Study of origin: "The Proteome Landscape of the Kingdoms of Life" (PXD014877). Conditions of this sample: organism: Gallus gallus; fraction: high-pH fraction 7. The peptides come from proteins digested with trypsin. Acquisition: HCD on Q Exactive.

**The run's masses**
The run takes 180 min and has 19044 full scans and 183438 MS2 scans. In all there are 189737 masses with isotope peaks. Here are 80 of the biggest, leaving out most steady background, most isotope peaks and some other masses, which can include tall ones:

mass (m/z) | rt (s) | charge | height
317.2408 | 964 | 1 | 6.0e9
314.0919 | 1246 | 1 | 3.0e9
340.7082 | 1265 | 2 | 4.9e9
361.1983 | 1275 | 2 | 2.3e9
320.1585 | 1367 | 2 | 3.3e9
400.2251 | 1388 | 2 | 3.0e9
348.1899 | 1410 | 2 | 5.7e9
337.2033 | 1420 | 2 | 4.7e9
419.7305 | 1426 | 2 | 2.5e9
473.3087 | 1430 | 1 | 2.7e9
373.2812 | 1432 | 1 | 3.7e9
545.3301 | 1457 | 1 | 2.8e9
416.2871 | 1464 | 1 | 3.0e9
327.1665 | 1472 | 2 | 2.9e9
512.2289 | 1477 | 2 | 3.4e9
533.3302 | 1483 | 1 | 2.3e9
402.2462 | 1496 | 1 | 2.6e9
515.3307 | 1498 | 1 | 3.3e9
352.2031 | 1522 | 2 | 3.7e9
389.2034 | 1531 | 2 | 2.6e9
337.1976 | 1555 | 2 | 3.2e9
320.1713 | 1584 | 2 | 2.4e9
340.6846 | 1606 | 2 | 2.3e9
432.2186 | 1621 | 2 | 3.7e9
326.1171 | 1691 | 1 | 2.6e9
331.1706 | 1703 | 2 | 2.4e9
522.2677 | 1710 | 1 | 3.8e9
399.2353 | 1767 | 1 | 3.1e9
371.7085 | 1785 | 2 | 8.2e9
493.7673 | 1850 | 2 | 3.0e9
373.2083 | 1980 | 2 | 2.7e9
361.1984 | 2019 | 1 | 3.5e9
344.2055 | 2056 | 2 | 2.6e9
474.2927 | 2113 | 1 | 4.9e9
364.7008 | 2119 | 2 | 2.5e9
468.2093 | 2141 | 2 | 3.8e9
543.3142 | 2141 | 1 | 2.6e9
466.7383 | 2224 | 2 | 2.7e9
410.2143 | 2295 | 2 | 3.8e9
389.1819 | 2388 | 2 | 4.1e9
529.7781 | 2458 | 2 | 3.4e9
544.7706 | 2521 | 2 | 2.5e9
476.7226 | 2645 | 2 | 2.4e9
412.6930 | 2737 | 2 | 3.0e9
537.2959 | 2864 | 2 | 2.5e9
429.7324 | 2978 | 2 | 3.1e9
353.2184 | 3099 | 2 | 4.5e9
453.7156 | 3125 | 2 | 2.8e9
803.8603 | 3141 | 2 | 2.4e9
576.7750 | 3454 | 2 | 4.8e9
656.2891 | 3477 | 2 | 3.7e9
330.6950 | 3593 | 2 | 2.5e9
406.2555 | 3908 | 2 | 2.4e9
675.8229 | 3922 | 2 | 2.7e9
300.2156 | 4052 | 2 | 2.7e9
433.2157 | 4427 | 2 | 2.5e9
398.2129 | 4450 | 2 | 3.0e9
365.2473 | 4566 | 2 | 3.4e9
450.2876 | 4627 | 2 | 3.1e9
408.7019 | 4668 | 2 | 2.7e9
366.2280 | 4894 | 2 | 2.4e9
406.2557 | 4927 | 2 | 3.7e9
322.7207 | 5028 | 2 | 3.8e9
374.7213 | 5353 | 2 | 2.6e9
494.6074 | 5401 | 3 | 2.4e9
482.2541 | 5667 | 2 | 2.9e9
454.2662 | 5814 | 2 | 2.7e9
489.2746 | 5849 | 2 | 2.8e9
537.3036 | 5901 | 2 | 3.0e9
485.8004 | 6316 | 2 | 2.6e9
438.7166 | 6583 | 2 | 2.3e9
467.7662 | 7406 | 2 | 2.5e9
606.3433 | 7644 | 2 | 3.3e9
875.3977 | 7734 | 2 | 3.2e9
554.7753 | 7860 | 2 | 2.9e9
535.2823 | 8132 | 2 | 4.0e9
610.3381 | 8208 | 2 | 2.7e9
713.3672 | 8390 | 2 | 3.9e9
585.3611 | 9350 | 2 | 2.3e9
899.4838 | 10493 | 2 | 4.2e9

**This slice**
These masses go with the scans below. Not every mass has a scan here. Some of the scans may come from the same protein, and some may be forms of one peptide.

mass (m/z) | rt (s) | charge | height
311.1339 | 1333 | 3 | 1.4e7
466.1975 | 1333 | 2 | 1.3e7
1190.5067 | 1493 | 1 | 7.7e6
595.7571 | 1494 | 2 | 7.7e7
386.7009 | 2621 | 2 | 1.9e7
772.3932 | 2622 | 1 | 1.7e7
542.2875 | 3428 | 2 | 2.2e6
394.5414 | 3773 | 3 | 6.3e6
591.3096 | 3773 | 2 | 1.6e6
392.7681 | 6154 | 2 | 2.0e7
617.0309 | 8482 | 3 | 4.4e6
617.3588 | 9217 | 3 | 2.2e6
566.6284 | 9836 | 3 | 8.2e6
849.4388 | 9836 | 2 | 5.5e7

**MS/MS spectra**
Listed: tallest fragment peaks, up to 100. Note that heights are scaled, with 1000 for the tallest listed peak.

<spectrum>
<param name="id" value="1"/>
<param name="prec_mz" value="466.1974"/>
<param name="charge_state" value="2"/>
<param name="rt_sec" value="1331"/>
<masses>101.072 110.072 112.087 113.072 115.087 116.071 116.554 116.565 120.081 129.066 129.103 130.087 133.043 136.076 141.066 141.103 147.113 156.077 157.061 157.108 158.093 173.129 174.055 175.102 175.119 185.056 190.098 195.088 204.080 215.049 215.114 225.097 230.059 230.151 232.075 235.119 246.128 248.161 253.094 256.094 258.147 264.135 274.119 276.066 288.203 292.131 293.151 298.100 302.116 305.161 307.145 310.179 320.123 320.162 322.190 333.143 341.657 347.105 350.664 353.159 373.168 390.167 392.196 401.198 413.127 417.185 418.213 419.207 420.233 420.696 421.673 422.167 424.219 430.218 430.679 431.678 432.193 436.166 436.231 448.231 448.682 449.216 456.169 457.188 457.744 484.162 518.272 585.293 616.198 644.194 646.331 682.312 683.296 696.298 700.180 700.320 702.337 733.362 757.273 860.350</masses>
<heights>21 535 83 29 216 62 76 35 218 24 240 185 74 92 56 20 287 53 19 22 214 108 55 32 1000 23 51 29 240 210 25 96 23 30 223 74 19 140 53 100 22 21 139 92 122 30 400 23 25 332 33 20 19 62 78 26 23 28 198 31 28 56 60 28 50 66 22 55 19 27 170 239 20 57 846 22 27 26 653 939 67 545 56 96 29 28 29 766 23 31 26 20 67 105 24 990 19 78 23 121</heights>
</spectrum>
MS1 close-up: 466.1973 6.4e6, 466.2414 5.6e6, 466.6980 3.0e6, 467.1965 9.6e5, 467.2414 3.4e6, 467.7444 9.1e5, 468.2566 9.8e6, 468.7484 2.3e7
Putative peptide: AC[+57.0215]DHC[+57.0215]LR
ID confidence: confident
Peak labels:
- Imm-H, 110.072
- Imm-R-NH3, 112.087
- Imm-C(cam), 133.043
- y1-H2O, 157.108
- y1-NH3, 158.093
- y1, 175.119
- a2, 204.080
- internal DH-CO, 225.097
- b2, 232.075
- internal DH, 253.094
- internal C[+57.0215]D, 276.066
- y2, 288.203
- y4^2, 293.151
- y5-H2O^2, 341.657
- b3, 347.105
- y5^2, 350.664
- internal C[+57.0215]DH, 413.127
- y6-H2O^2, 421.673
- y6-NH3^2, 422.167
- y6^2, 430.679
- y3, 448.231
- a4, 456.169
- p-H2O^2, 457.188
- b4, 484.162
- y4, 585.293
- a5, 616.198
- b5, 644.194
- y5-H2O, 682.312
- y5-NH3, 683.296
- y5, 700.320
- b6, 757.273
- y6, 860.350

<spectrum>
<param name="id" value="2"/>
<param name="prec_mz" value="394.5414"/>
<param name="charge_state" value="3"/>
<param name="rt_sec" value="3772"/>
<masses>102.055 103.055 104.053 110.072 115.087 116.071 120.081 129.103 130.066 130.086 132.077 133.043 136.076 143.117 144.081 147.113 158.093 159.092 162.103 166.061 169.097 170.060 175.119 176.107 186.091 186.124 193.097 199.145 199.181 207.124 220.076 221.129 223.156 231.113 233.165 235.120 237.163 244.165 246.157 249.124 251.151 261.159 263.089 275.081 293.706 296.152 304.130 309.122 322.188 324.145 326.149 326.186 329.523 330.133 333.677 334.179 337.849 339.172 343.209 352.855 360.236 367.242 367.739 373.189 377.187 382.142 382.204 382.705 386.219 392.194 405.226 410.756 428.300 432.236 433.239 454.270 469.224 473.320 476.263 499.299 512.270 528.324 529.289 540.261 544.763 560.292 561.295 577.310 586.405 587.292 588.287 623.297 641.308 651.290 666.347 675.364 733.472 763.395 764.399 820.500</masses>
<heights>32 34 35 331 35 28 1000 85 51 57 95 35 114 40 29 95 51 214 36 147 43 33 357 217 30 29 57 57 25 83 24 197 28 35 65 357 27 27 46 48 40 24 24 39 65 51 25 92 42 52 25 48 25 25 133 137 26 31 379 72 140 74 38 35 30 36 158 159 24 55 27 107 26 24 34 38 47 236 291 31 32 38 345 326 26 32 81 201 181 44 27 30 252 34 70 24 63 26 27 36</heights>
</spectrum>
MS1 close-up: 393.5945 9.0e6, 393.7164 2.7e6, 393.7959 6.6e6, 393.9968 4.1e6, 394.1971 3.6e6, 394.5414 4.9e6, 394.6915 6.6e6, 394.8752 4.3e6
Putative peptide: NC[+57.0215]SSFLIK[+57.0215]R
ID confidence: fairly confident
Peak labels:
- Imm-F, 120.081
- Imm-C(cam), 133.043
- y1-NH3, 158.093
- y1, 175.119
- y3^2, 237.163
- b2, 275.081
- y4^2, 293.706
- y2-NH3, 343.209
- y2, 360.236
- y5^2, 367.242
- y6^2, 410.756
- y7^2, 454.270
- y3, 473.320
- y4, 586.405
- y5, 733.472
- y6, 820.500

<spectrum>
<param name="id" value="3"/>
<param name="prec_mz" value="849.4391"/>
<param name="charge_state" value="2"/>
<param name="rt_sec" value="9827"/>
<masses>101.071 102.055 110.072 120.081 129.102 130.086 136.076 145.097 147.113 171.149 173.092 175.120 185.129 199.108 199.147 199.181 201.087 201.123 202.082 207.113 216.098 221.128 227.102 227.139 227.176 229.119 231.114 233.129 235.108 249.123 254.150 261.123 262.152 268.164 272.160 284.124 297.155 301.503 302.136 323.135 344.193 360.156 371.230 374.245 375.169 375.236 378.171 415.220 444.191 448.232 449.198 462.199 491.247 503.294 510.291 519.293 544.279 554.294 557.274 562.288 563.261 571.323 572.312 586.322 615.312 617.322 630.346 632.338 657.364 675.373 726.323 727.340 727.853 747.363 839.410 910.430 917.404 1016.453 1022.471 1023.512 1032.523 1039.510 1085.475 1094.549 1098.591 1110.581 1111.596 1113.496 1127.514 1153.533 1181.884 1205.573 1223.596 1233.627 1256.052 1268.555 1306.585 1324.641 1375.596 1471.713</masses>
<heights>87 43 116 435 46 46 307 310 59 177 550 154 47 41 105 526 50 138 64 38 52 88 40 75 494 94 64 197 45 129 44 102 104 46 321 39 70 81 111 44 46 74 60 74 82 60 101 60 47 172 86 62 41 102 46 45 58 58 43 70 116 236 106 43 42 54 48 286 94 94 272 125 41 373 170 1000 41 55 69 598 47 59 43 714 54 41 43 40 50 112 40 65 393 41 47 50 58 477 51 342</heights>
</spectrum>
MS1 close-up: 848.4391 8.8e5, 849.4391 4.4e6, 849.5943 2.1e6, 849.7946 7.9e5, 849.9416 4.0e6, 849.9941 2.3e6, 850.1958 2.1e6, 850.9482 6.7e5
Putative peptide: LLFTEALYDEQLSR
ID confidence: confident
Peak labels:
- Imm-Q, 101.071
- Imm-E, 102.055
- Imm-F, 120.081
- Imm-Y, 136.076
- internal EA-CO, 173.092
- y1, 175.120
- internal AL, 185.129
- a2, 199.181
- internal EA, 201.087
- internal LS, 201.123
- internal FT-CO, 221.128
- b2, 227.176
- internal FT-H2O, 231.114
- internal FT, 249.123
- y2, 262.152
- internal TEA-H2O, 284.124
- internal TEA, 302.136
- b3, 374.245
- y3, 375.236
- internal TEAL, 415.220
- y4, 503.294
- b5-H2O, 586.322
- y5-NH3, 615.312
- y5, 632.338
- b6-H2O, 657.364
- b6, 675.373
- y12-NH3^2, 727.853
- y6, 747.363
- y7, 910.430
- y8, 1023.512
- y9, 1094.549
- y10-H2O, 1205.573
- y10, 1223.596
- y11, 1324.641
- y12, 1471.713

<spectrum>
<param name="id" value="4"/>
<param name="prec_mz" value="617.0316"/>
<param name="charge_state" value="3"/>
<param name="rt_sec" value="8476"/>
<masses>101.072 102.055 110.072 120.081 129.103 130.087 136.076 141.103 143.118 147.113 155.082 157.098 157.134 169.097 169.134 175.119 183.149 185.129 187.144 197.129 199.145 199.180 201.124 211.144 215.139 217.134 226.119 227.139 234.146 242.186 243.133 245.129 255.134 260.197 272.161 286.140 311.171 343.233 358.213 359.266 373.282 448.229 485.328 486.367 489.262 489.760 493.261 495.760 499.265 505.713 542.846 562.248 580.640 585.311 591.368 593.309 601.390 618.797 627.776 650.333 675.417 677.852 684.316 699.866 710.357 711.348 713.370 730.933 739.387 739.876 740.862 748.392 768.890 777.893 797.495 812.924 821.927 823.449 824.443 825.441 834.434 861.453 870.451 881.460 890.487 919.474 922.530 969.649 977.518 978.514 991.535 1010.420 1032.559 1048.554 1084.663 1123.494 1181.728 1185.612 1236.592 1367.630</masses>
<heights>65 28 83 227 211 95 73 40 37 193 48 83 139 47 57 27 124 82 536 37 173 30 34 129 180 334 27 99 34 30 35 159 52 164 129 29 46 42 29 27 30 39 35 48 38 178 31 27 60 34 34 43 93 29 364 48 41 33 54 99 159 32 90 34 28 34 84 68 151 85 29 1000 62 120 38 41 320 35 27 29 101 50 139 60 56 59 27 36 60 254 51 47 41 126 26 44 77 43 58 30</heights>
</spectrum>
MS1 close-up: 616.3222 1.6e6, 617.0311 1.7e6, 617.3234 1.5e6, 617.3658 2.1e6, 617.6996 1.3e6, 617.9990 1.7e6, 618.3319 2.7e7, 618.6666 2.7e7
Putative peptide: TLGVEPAPDGK[+57.0215]GVLVVLK
ID confidence: leaning
Peak labels:
- Imm-E, 102.055
- y1-H2O, 129.103
- y1-NH3, 130.087
- y1, 147.113
- a2, 187.144
- b2-H2O, 197.129
- b2, 215.139
- y2-H2O, 242.186
- y2, 260.197
- b3, 272.161
- internal GVE, 286.140
- y3, 359.266
- y9^2, 485.328
- y10^2, 542.846
- y11^2, 591.368
- y13^2, 675.417
- y14-H2O^2, 730.933
- y9, 969.649
- y11, 1181.728

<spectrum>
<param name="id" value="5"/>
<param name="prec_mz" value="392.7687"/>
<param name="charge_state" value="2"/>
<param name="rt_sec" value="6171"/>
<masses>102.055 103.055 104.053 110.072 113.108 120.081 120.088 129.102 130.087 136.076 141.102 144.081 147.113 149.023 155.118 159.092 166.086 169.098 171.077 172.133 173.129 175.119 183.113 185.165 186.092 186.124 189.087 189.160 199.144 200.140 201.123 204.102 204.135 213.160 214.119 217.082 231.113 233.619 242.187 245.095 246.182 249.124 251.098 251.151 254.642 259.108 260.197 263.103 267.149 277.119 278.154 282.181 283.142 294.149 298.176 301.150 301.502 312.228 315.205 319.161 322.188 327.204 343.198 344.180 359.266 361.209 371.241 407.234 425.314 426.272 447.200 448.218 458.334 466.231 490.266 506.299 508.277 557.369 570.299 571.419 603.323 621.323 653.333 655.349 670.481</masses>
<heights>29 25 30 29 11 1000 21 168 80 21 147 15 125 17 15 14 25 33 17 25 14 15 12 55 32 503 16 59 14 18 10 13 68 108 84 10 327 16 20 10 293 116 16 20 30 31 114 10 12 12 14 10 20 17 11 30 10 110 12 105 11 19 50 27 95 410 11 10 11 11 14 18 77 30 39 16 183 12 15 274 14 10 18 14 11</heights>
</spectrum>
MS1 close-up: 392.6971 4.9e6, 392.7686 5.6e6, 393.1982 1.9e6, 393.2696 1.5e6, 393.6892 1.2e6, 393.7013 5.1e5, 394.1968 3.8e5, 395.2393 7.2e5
Putative peptide: [+57.0215]-GVLVVLK
ID confidence: leaning
Competing matches: NVLVVLK - doubtful
Peak labels (best match):
- y1-H2O, 129.102
- y1-NH3, 130.087
- y1, 147.113
- a2, 186.124
- b2, 214.119
- y2-H2O, 242.187
- y2, 260.197
- internal VLV, 312.228
- b3, 327.204
- y3, 359.266
- internal LVVL, 425.314
- b4, 426.272
- y4, 458.334
- y5, 571.419
- y6, 670.481

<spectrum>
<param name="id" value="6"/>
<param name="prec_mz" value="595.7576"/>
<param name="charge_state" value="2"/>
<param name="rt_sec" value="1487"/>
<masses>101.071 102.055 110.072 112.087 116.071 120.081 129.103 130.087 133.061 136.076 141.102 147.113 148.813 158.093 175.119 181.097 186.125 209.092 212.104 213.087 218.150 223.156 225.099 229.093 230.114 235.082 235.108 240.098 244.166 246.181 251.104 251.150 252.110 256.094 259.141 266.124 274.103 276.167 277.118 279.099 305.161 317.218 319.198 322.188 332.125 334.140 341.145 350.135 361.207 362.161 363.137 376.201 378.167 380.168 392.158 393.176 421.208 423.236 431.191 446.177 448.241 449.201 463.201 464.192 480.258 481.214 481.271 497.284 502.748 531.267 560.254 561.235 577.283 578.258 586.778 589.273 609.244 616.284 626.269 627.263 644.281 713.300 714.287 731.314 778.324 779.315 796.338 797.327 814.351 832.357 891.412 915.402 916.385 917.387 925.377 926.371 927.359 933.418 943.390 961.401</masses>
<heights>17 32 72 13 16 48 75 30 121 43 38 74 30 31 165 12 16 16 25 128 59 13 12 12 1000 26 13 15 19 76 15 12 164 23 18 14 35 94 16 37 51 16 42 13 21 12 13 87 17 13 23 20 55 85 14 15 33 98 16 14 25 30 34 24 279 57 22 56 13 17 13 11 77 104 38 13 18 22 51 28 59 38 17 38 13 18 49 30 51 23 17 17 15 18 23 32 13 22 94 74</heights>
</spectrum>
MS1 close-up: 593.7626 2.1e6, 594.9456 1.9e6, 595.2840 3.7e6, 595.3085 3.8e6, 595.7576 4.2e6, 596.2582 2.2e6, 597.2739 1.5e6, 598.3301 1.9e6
Putative peptide: NHQTYSTEPN
ID confidence: confident
Peak labels:
- Imm-Q, 101.071
- Imm-E, 102.055
- Imm-H, 110.072
- y1, 133.061
- Imm-Y, 136.076
- y2-H2O, 212.104
- y2-NH3, 213.087
- y2, 230.114
- b2-NH3, 235.082
- internal YS, 251.104
- b2, 252.110
- internal HQ, 266.124
- y3-H2O, 341.145
- b3-H2O, 362.161
- b3-NH3, 363.137
- b3, 380.168
- internal QTY, 393.176
- b4-H2O, 463.201
- b4-NH3, 464.192
- b4, 481.214
- a5, 616.284
- b5-H2O, 626.269
- b5, 644.281
- b6-H2O, 713.300
- b6-NH3, 714.287
- b6, 731.314
- b7-H2O, 814.351
- b7, 832.357
- b8-H2O, 943.390
- b8, 961.401

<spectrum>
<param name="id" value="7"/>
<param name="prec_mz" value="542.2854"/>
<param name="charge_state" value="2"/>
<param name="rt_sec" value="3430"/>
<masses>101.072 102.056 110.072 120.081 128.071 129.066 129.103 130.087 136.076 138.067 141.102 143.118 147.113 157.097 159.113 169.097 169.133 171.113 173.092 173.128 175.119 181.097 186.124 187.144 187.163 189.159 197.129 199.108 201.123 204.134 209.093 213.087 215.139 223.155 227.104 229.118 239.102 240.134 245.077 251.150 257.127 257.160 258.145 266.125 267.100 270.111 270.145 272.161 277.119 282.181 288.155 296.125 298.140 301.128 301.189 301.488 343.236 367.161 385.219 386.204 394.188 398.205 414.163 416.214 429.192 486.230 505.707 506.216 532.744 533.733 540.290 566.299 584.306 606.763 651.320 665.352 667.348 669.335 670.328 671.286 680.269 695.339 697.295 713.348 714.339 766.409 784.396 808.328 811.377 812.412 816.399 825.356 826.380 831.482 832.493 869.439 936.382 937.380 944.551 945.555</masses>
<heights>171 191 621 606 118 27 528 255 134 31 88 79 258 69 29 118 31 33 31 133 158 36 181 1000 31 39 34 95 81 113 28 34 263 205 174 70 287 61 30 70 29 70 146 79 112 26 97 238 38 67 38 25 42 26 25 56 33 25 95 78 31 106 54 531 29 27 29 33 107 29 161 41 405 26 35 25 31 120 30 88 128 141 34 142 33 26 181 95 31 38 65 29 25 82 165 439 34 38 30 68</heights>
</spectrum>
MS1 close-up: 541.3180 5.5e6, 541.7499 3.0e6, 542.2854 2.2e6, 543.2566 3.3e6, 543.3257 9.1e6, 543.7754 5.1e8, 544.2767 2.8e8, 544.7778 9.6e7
Putative peptide: TLGVEPAPDGK
ID confidence: confident
Peak labels:
- Imm-E, 102.056
- y1-H2O, 129.103
- y1-NH3, 130.087
- y1, 147.113
- y2-H2O, 186.124
- a2, 187.144
- b2-H2O, 197.129
- y2, 204.134
- b2, 215.139
- internal PDG, 270.111
- b3, 272.161
- internal EPA, 298.140
- y4-H2O, 398.205
- y4, 416.214
- y6-H2O, 566.299
- y6, 584.306
- y7-H2O, 695.339
- y7, 713.348
- y8, 812.412
- y9, 869.439

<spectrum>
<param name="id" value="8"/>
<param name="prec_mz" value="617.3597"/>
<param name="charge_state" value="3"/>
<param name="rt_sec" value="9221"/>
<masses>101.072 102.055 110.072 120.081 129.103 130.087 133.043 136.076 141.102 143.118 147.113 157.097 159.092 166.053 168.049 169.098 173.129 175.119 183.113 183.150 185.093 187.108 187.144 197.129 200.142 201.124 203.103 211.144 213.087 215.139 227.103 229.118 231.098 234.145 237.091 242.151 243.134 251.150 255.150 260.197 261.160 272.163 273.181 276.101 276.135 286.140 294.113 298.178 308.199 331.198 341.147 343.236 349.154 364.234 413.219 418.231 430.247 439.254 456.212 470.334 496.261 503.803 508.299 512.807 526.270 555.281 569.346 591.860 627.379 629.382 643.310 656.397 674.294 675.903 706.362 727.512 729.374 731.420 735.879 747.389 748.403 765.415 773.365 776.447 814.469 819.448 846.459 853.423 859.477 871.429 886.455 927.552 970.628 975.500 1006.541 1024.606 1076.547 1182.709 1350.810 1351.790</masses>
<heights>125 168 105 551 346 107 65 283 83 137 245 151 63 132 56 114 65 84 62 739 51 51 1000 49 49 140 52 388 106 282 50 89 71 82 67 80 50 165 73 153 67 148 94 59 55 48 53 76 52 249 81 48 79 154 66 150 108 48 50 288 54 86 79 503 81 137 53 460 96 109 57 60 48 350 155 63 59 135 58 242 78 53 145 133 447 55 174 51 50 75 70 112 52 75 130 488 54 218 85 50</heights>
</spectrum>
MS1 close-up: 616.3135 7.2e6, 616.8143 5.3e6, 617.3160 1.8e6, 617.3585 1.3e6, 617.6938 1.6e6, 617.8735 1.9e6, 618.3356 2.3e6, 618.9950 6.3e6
Compared with scan 7, this peptide measures about 766.50 Da heavier. The peaks in common include scan 7's b2, b3 and y1. Shifted by that mass: that scan's y2 to 970.628 (y9 here), y4 to 1182.709 (y11 here), y6 to 1350.810 (y13 here).
Putative peptide: TLGVEPAPDGK[+58.0055]GVLVVLK
ID confidence: leaning
Peak labels:
- Imm-E, 102.055
- y1-H2O, 129.103
- y1-NH3, 130.087
- y1, 147.113
- a2, 187.144
- b2-H2O, 197.129
- b2, 215.139
- y2, 260.197
- b3, 272.163
- internal GVE, 286.140
- internal APDG, 341.147
- internal PDGK[+58.0055], 456.212
- y11^2, 591.860
- y12^2, 627.379
- y13^2, 675.903
- y7, 727.512
- y14-H2O^2, 731.420
- b8, 765.415
- y9, 970.628
- y11, 1182.709
- y13, 1350.810

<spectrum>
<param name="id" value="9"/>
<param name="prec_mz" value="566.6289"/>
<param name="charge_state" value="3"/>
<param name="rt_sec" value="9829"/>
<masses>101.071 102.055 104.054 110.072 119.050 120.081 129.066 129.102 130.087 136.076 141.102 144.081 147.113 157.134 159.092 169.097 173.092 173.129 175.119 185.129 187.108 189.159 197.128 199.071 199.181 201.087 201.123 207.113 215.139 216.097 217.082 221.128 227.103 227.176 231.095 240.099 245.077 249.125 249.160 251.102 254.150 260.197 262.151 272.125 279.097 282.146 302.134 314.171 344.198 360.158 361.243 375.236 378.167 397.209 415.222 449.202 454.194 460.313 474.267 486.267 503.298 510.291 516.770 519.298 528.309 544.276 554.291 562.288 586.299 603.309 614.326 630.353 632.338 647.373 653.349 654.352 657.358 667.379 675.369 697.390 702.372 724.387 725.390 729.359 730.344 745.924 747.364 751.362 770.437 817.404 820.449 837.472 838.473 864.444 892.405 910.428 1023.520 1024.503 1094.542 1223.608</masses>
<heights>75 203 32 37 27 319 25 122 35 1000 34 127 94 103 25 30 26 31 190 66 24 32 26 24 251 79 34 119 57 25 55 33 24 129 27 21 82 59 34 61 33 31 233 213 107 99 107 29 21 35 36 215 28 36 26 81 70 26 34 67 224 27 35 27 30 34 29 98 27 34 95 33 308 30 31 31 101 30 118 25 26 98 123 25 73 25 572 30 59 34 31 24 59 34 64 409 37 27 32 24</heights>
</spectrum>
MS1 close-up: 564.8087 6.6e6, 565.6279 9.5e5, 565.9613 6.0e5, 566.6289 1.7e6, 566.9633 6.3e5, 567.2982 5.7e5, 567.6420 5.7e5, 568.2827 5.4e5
Same neutral mass as scan 3, at another charge and at about the same time. Recurring here: that scan's y2, y3, y4, y5, y6, y7, y8 and y9.
Putative peptide: LLFTEALYDEQLSR
ID confidence: confident
Peak labels:
- Imm-Q, 101.071
- Imm-E, 102.055
- Imm-F, 120.081
- Imm-Y, 136.076
- internal AL-CO, 157.134
- internal EA-CO, 173.092
- internal LS-CO, 173.129
- y1, 175.119
- internal AL, 185.129
- a2, 199.181
- internal EA, 201.087
- internal LS, 201.123
- internal DE-CO, 217.082
- internal FT-CO, 221.128
- b2, 227.176
- internal DE, 245.077
- internal FT, 249.125
- internal YD-CO, 251.102
- y2, 262.151
- internal YD, 279.097
- internal TEA, 302.134
- internal EAL, 314.171
- internal FTE-H2O, 360.158
- y3, 375.236
- internal FTE, 378.167
- internal TEAL, 415.222
- internal FTEA, 449.202
- y4-NH3, 486.267
- y4, 503.298
- y5-H2O, 614.326
- y5, 632.338
- a6, 647.373
- b6-H2O, 657.358
- b6, 675.369
- y6-H2O, 729.359
- y6-NH3, 730.344
- y6, 747.364
- y7, 910.428
- y8, 1023.520
- y9, 1094.542

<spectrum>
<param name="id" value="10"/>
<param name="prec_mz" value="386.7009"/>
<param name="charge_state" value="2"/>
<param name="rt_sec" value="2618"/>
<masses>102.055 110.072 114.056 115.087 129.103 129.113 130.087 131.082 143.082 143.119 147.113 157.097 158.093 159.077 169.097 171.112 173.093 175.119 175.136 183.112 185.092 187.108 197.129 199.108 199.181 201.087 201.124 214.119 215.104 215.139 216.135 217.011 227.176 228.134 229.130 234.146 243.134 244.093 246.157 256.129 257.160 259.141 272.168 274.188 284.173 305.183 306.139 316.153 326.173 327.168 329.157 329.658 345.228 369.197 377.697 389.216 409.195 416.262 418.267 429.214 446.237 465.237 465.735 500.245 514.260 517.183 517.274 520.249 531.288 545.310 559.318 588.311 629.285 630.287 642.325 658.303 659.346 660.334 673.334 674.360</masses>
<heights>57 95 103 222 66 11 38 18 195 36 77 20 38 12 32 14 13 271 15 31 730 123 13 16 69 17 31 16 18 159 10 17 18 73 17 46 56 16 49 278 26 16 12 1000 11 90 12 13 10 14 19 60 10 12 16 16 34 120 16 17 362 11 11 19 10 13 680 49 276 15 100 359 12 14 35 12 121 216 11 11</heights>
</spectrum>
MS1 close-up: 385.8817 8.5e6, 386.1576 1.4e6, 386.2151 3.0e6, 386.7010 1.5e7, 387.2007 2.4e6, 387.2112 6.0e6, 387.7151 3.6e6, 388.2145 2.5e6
Putative peptide: [+42.0106]-AAAAGDVR
ID confidence: confident
Peak labels:
- b1, 114.056
- internal AA-CO, 115.087
- Imm-R, 129.113
- internal AA, 143.082
- a2, 157.097
- y1-NH3, 158.093
- y1, 175.119
- b2, 185.092
- internal DV-CO, 187.108
- internal AAA, 214.119
- internal DV, 215.104
- a3, 228.134
- internal AGD, 244.093
- b3, 256.129
- y2-NH3, 257.160
- y5^2, 259.141
- y2, 274.188
- b4, 327.168
- p-H2O^2, 377.697
- y3, 389.216
- y4-NH3, 429.214
- y4, 446.237
- y5-NH3, 500.245
- y5, 517.274
- y6, 588.311
- y7-NH3, 642.325
- y7, 659.346

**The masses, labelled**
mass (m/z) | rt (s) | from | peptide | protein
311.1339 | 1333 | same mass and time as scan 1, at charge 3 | AC[+57.0215]DHC[+57.0215]LR | SMYD5
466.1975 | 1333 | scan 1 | AC[+57.0215]DHC[+57.0215]LR | SMYD5
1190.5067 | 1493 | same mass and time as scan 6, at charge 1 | NHQTYSTEPN | Large ribosomal subunit protein eL28 (Q5F346)
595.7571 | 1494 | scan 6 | NHQTYSTEPN | Large ribosomal subunit protein eL28 (Q5F346)
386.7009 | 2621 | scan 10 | [+42.0106]-AAAAGDVR | SMYD5
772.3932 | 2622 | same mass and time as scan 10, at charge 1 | [+42.0106]-AAAAGDVR | SMYD5
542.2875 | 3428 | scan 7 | TLGVEPAPDGK | Large ribosomal subunit protein eL28 (Q5F346)
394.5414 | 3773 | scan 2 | NC[+57.0215]SSFLIK[+57.0215]R | Large ribosomal subunit protein eL28 (Q5F346)
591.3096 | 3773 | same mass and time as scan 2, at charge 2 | NC[+57.0215]SSFLIK[+57.0215]R | Large ribosomal subunit protein eL28 (Q5F346)
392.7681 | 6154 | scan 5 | [+57.0215]-GVLVVLK (uncertain) | Large ribosomal subunit protein eL28 (Q5F346), if the peptide is right
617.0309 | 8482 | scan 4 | TLGVEPAPDGK[+57.0215]GVLVVLK (uncertain) | Large ribosomal subunit protein eL28 (Q5F346), if the peptide is right
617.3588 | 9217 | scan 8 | TLGVEPAPDGK[+58.0055]GVLVVLK (uncertain) | Large ribosomal subunit protein eL28 (Q5F346), if the peptide is right
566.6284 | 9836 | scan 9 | LLFTEALYDEQLSR | SMYD5
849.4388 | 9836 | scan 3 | LLFTEALYDEQLSR | SMYD5

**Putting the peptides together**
- Scans 1, 3, 9 and 10: 3 peptides of Protein-lysine N-trimethyltransferase SMYD5 (SMYD5, Q5ZIZ2). These scans cover residues 2-9, 75-81 and 228-241 of its 420 residues.
- Scans 2, 6 and 7: 3 peptides of Large ribosomal subunit protein eL28 (RCJMB04_34p20, Q5F346). These scans cover residues 12-30 and 48-58 of its 138 residues. Scans 4, 5 and 8 may belong here too.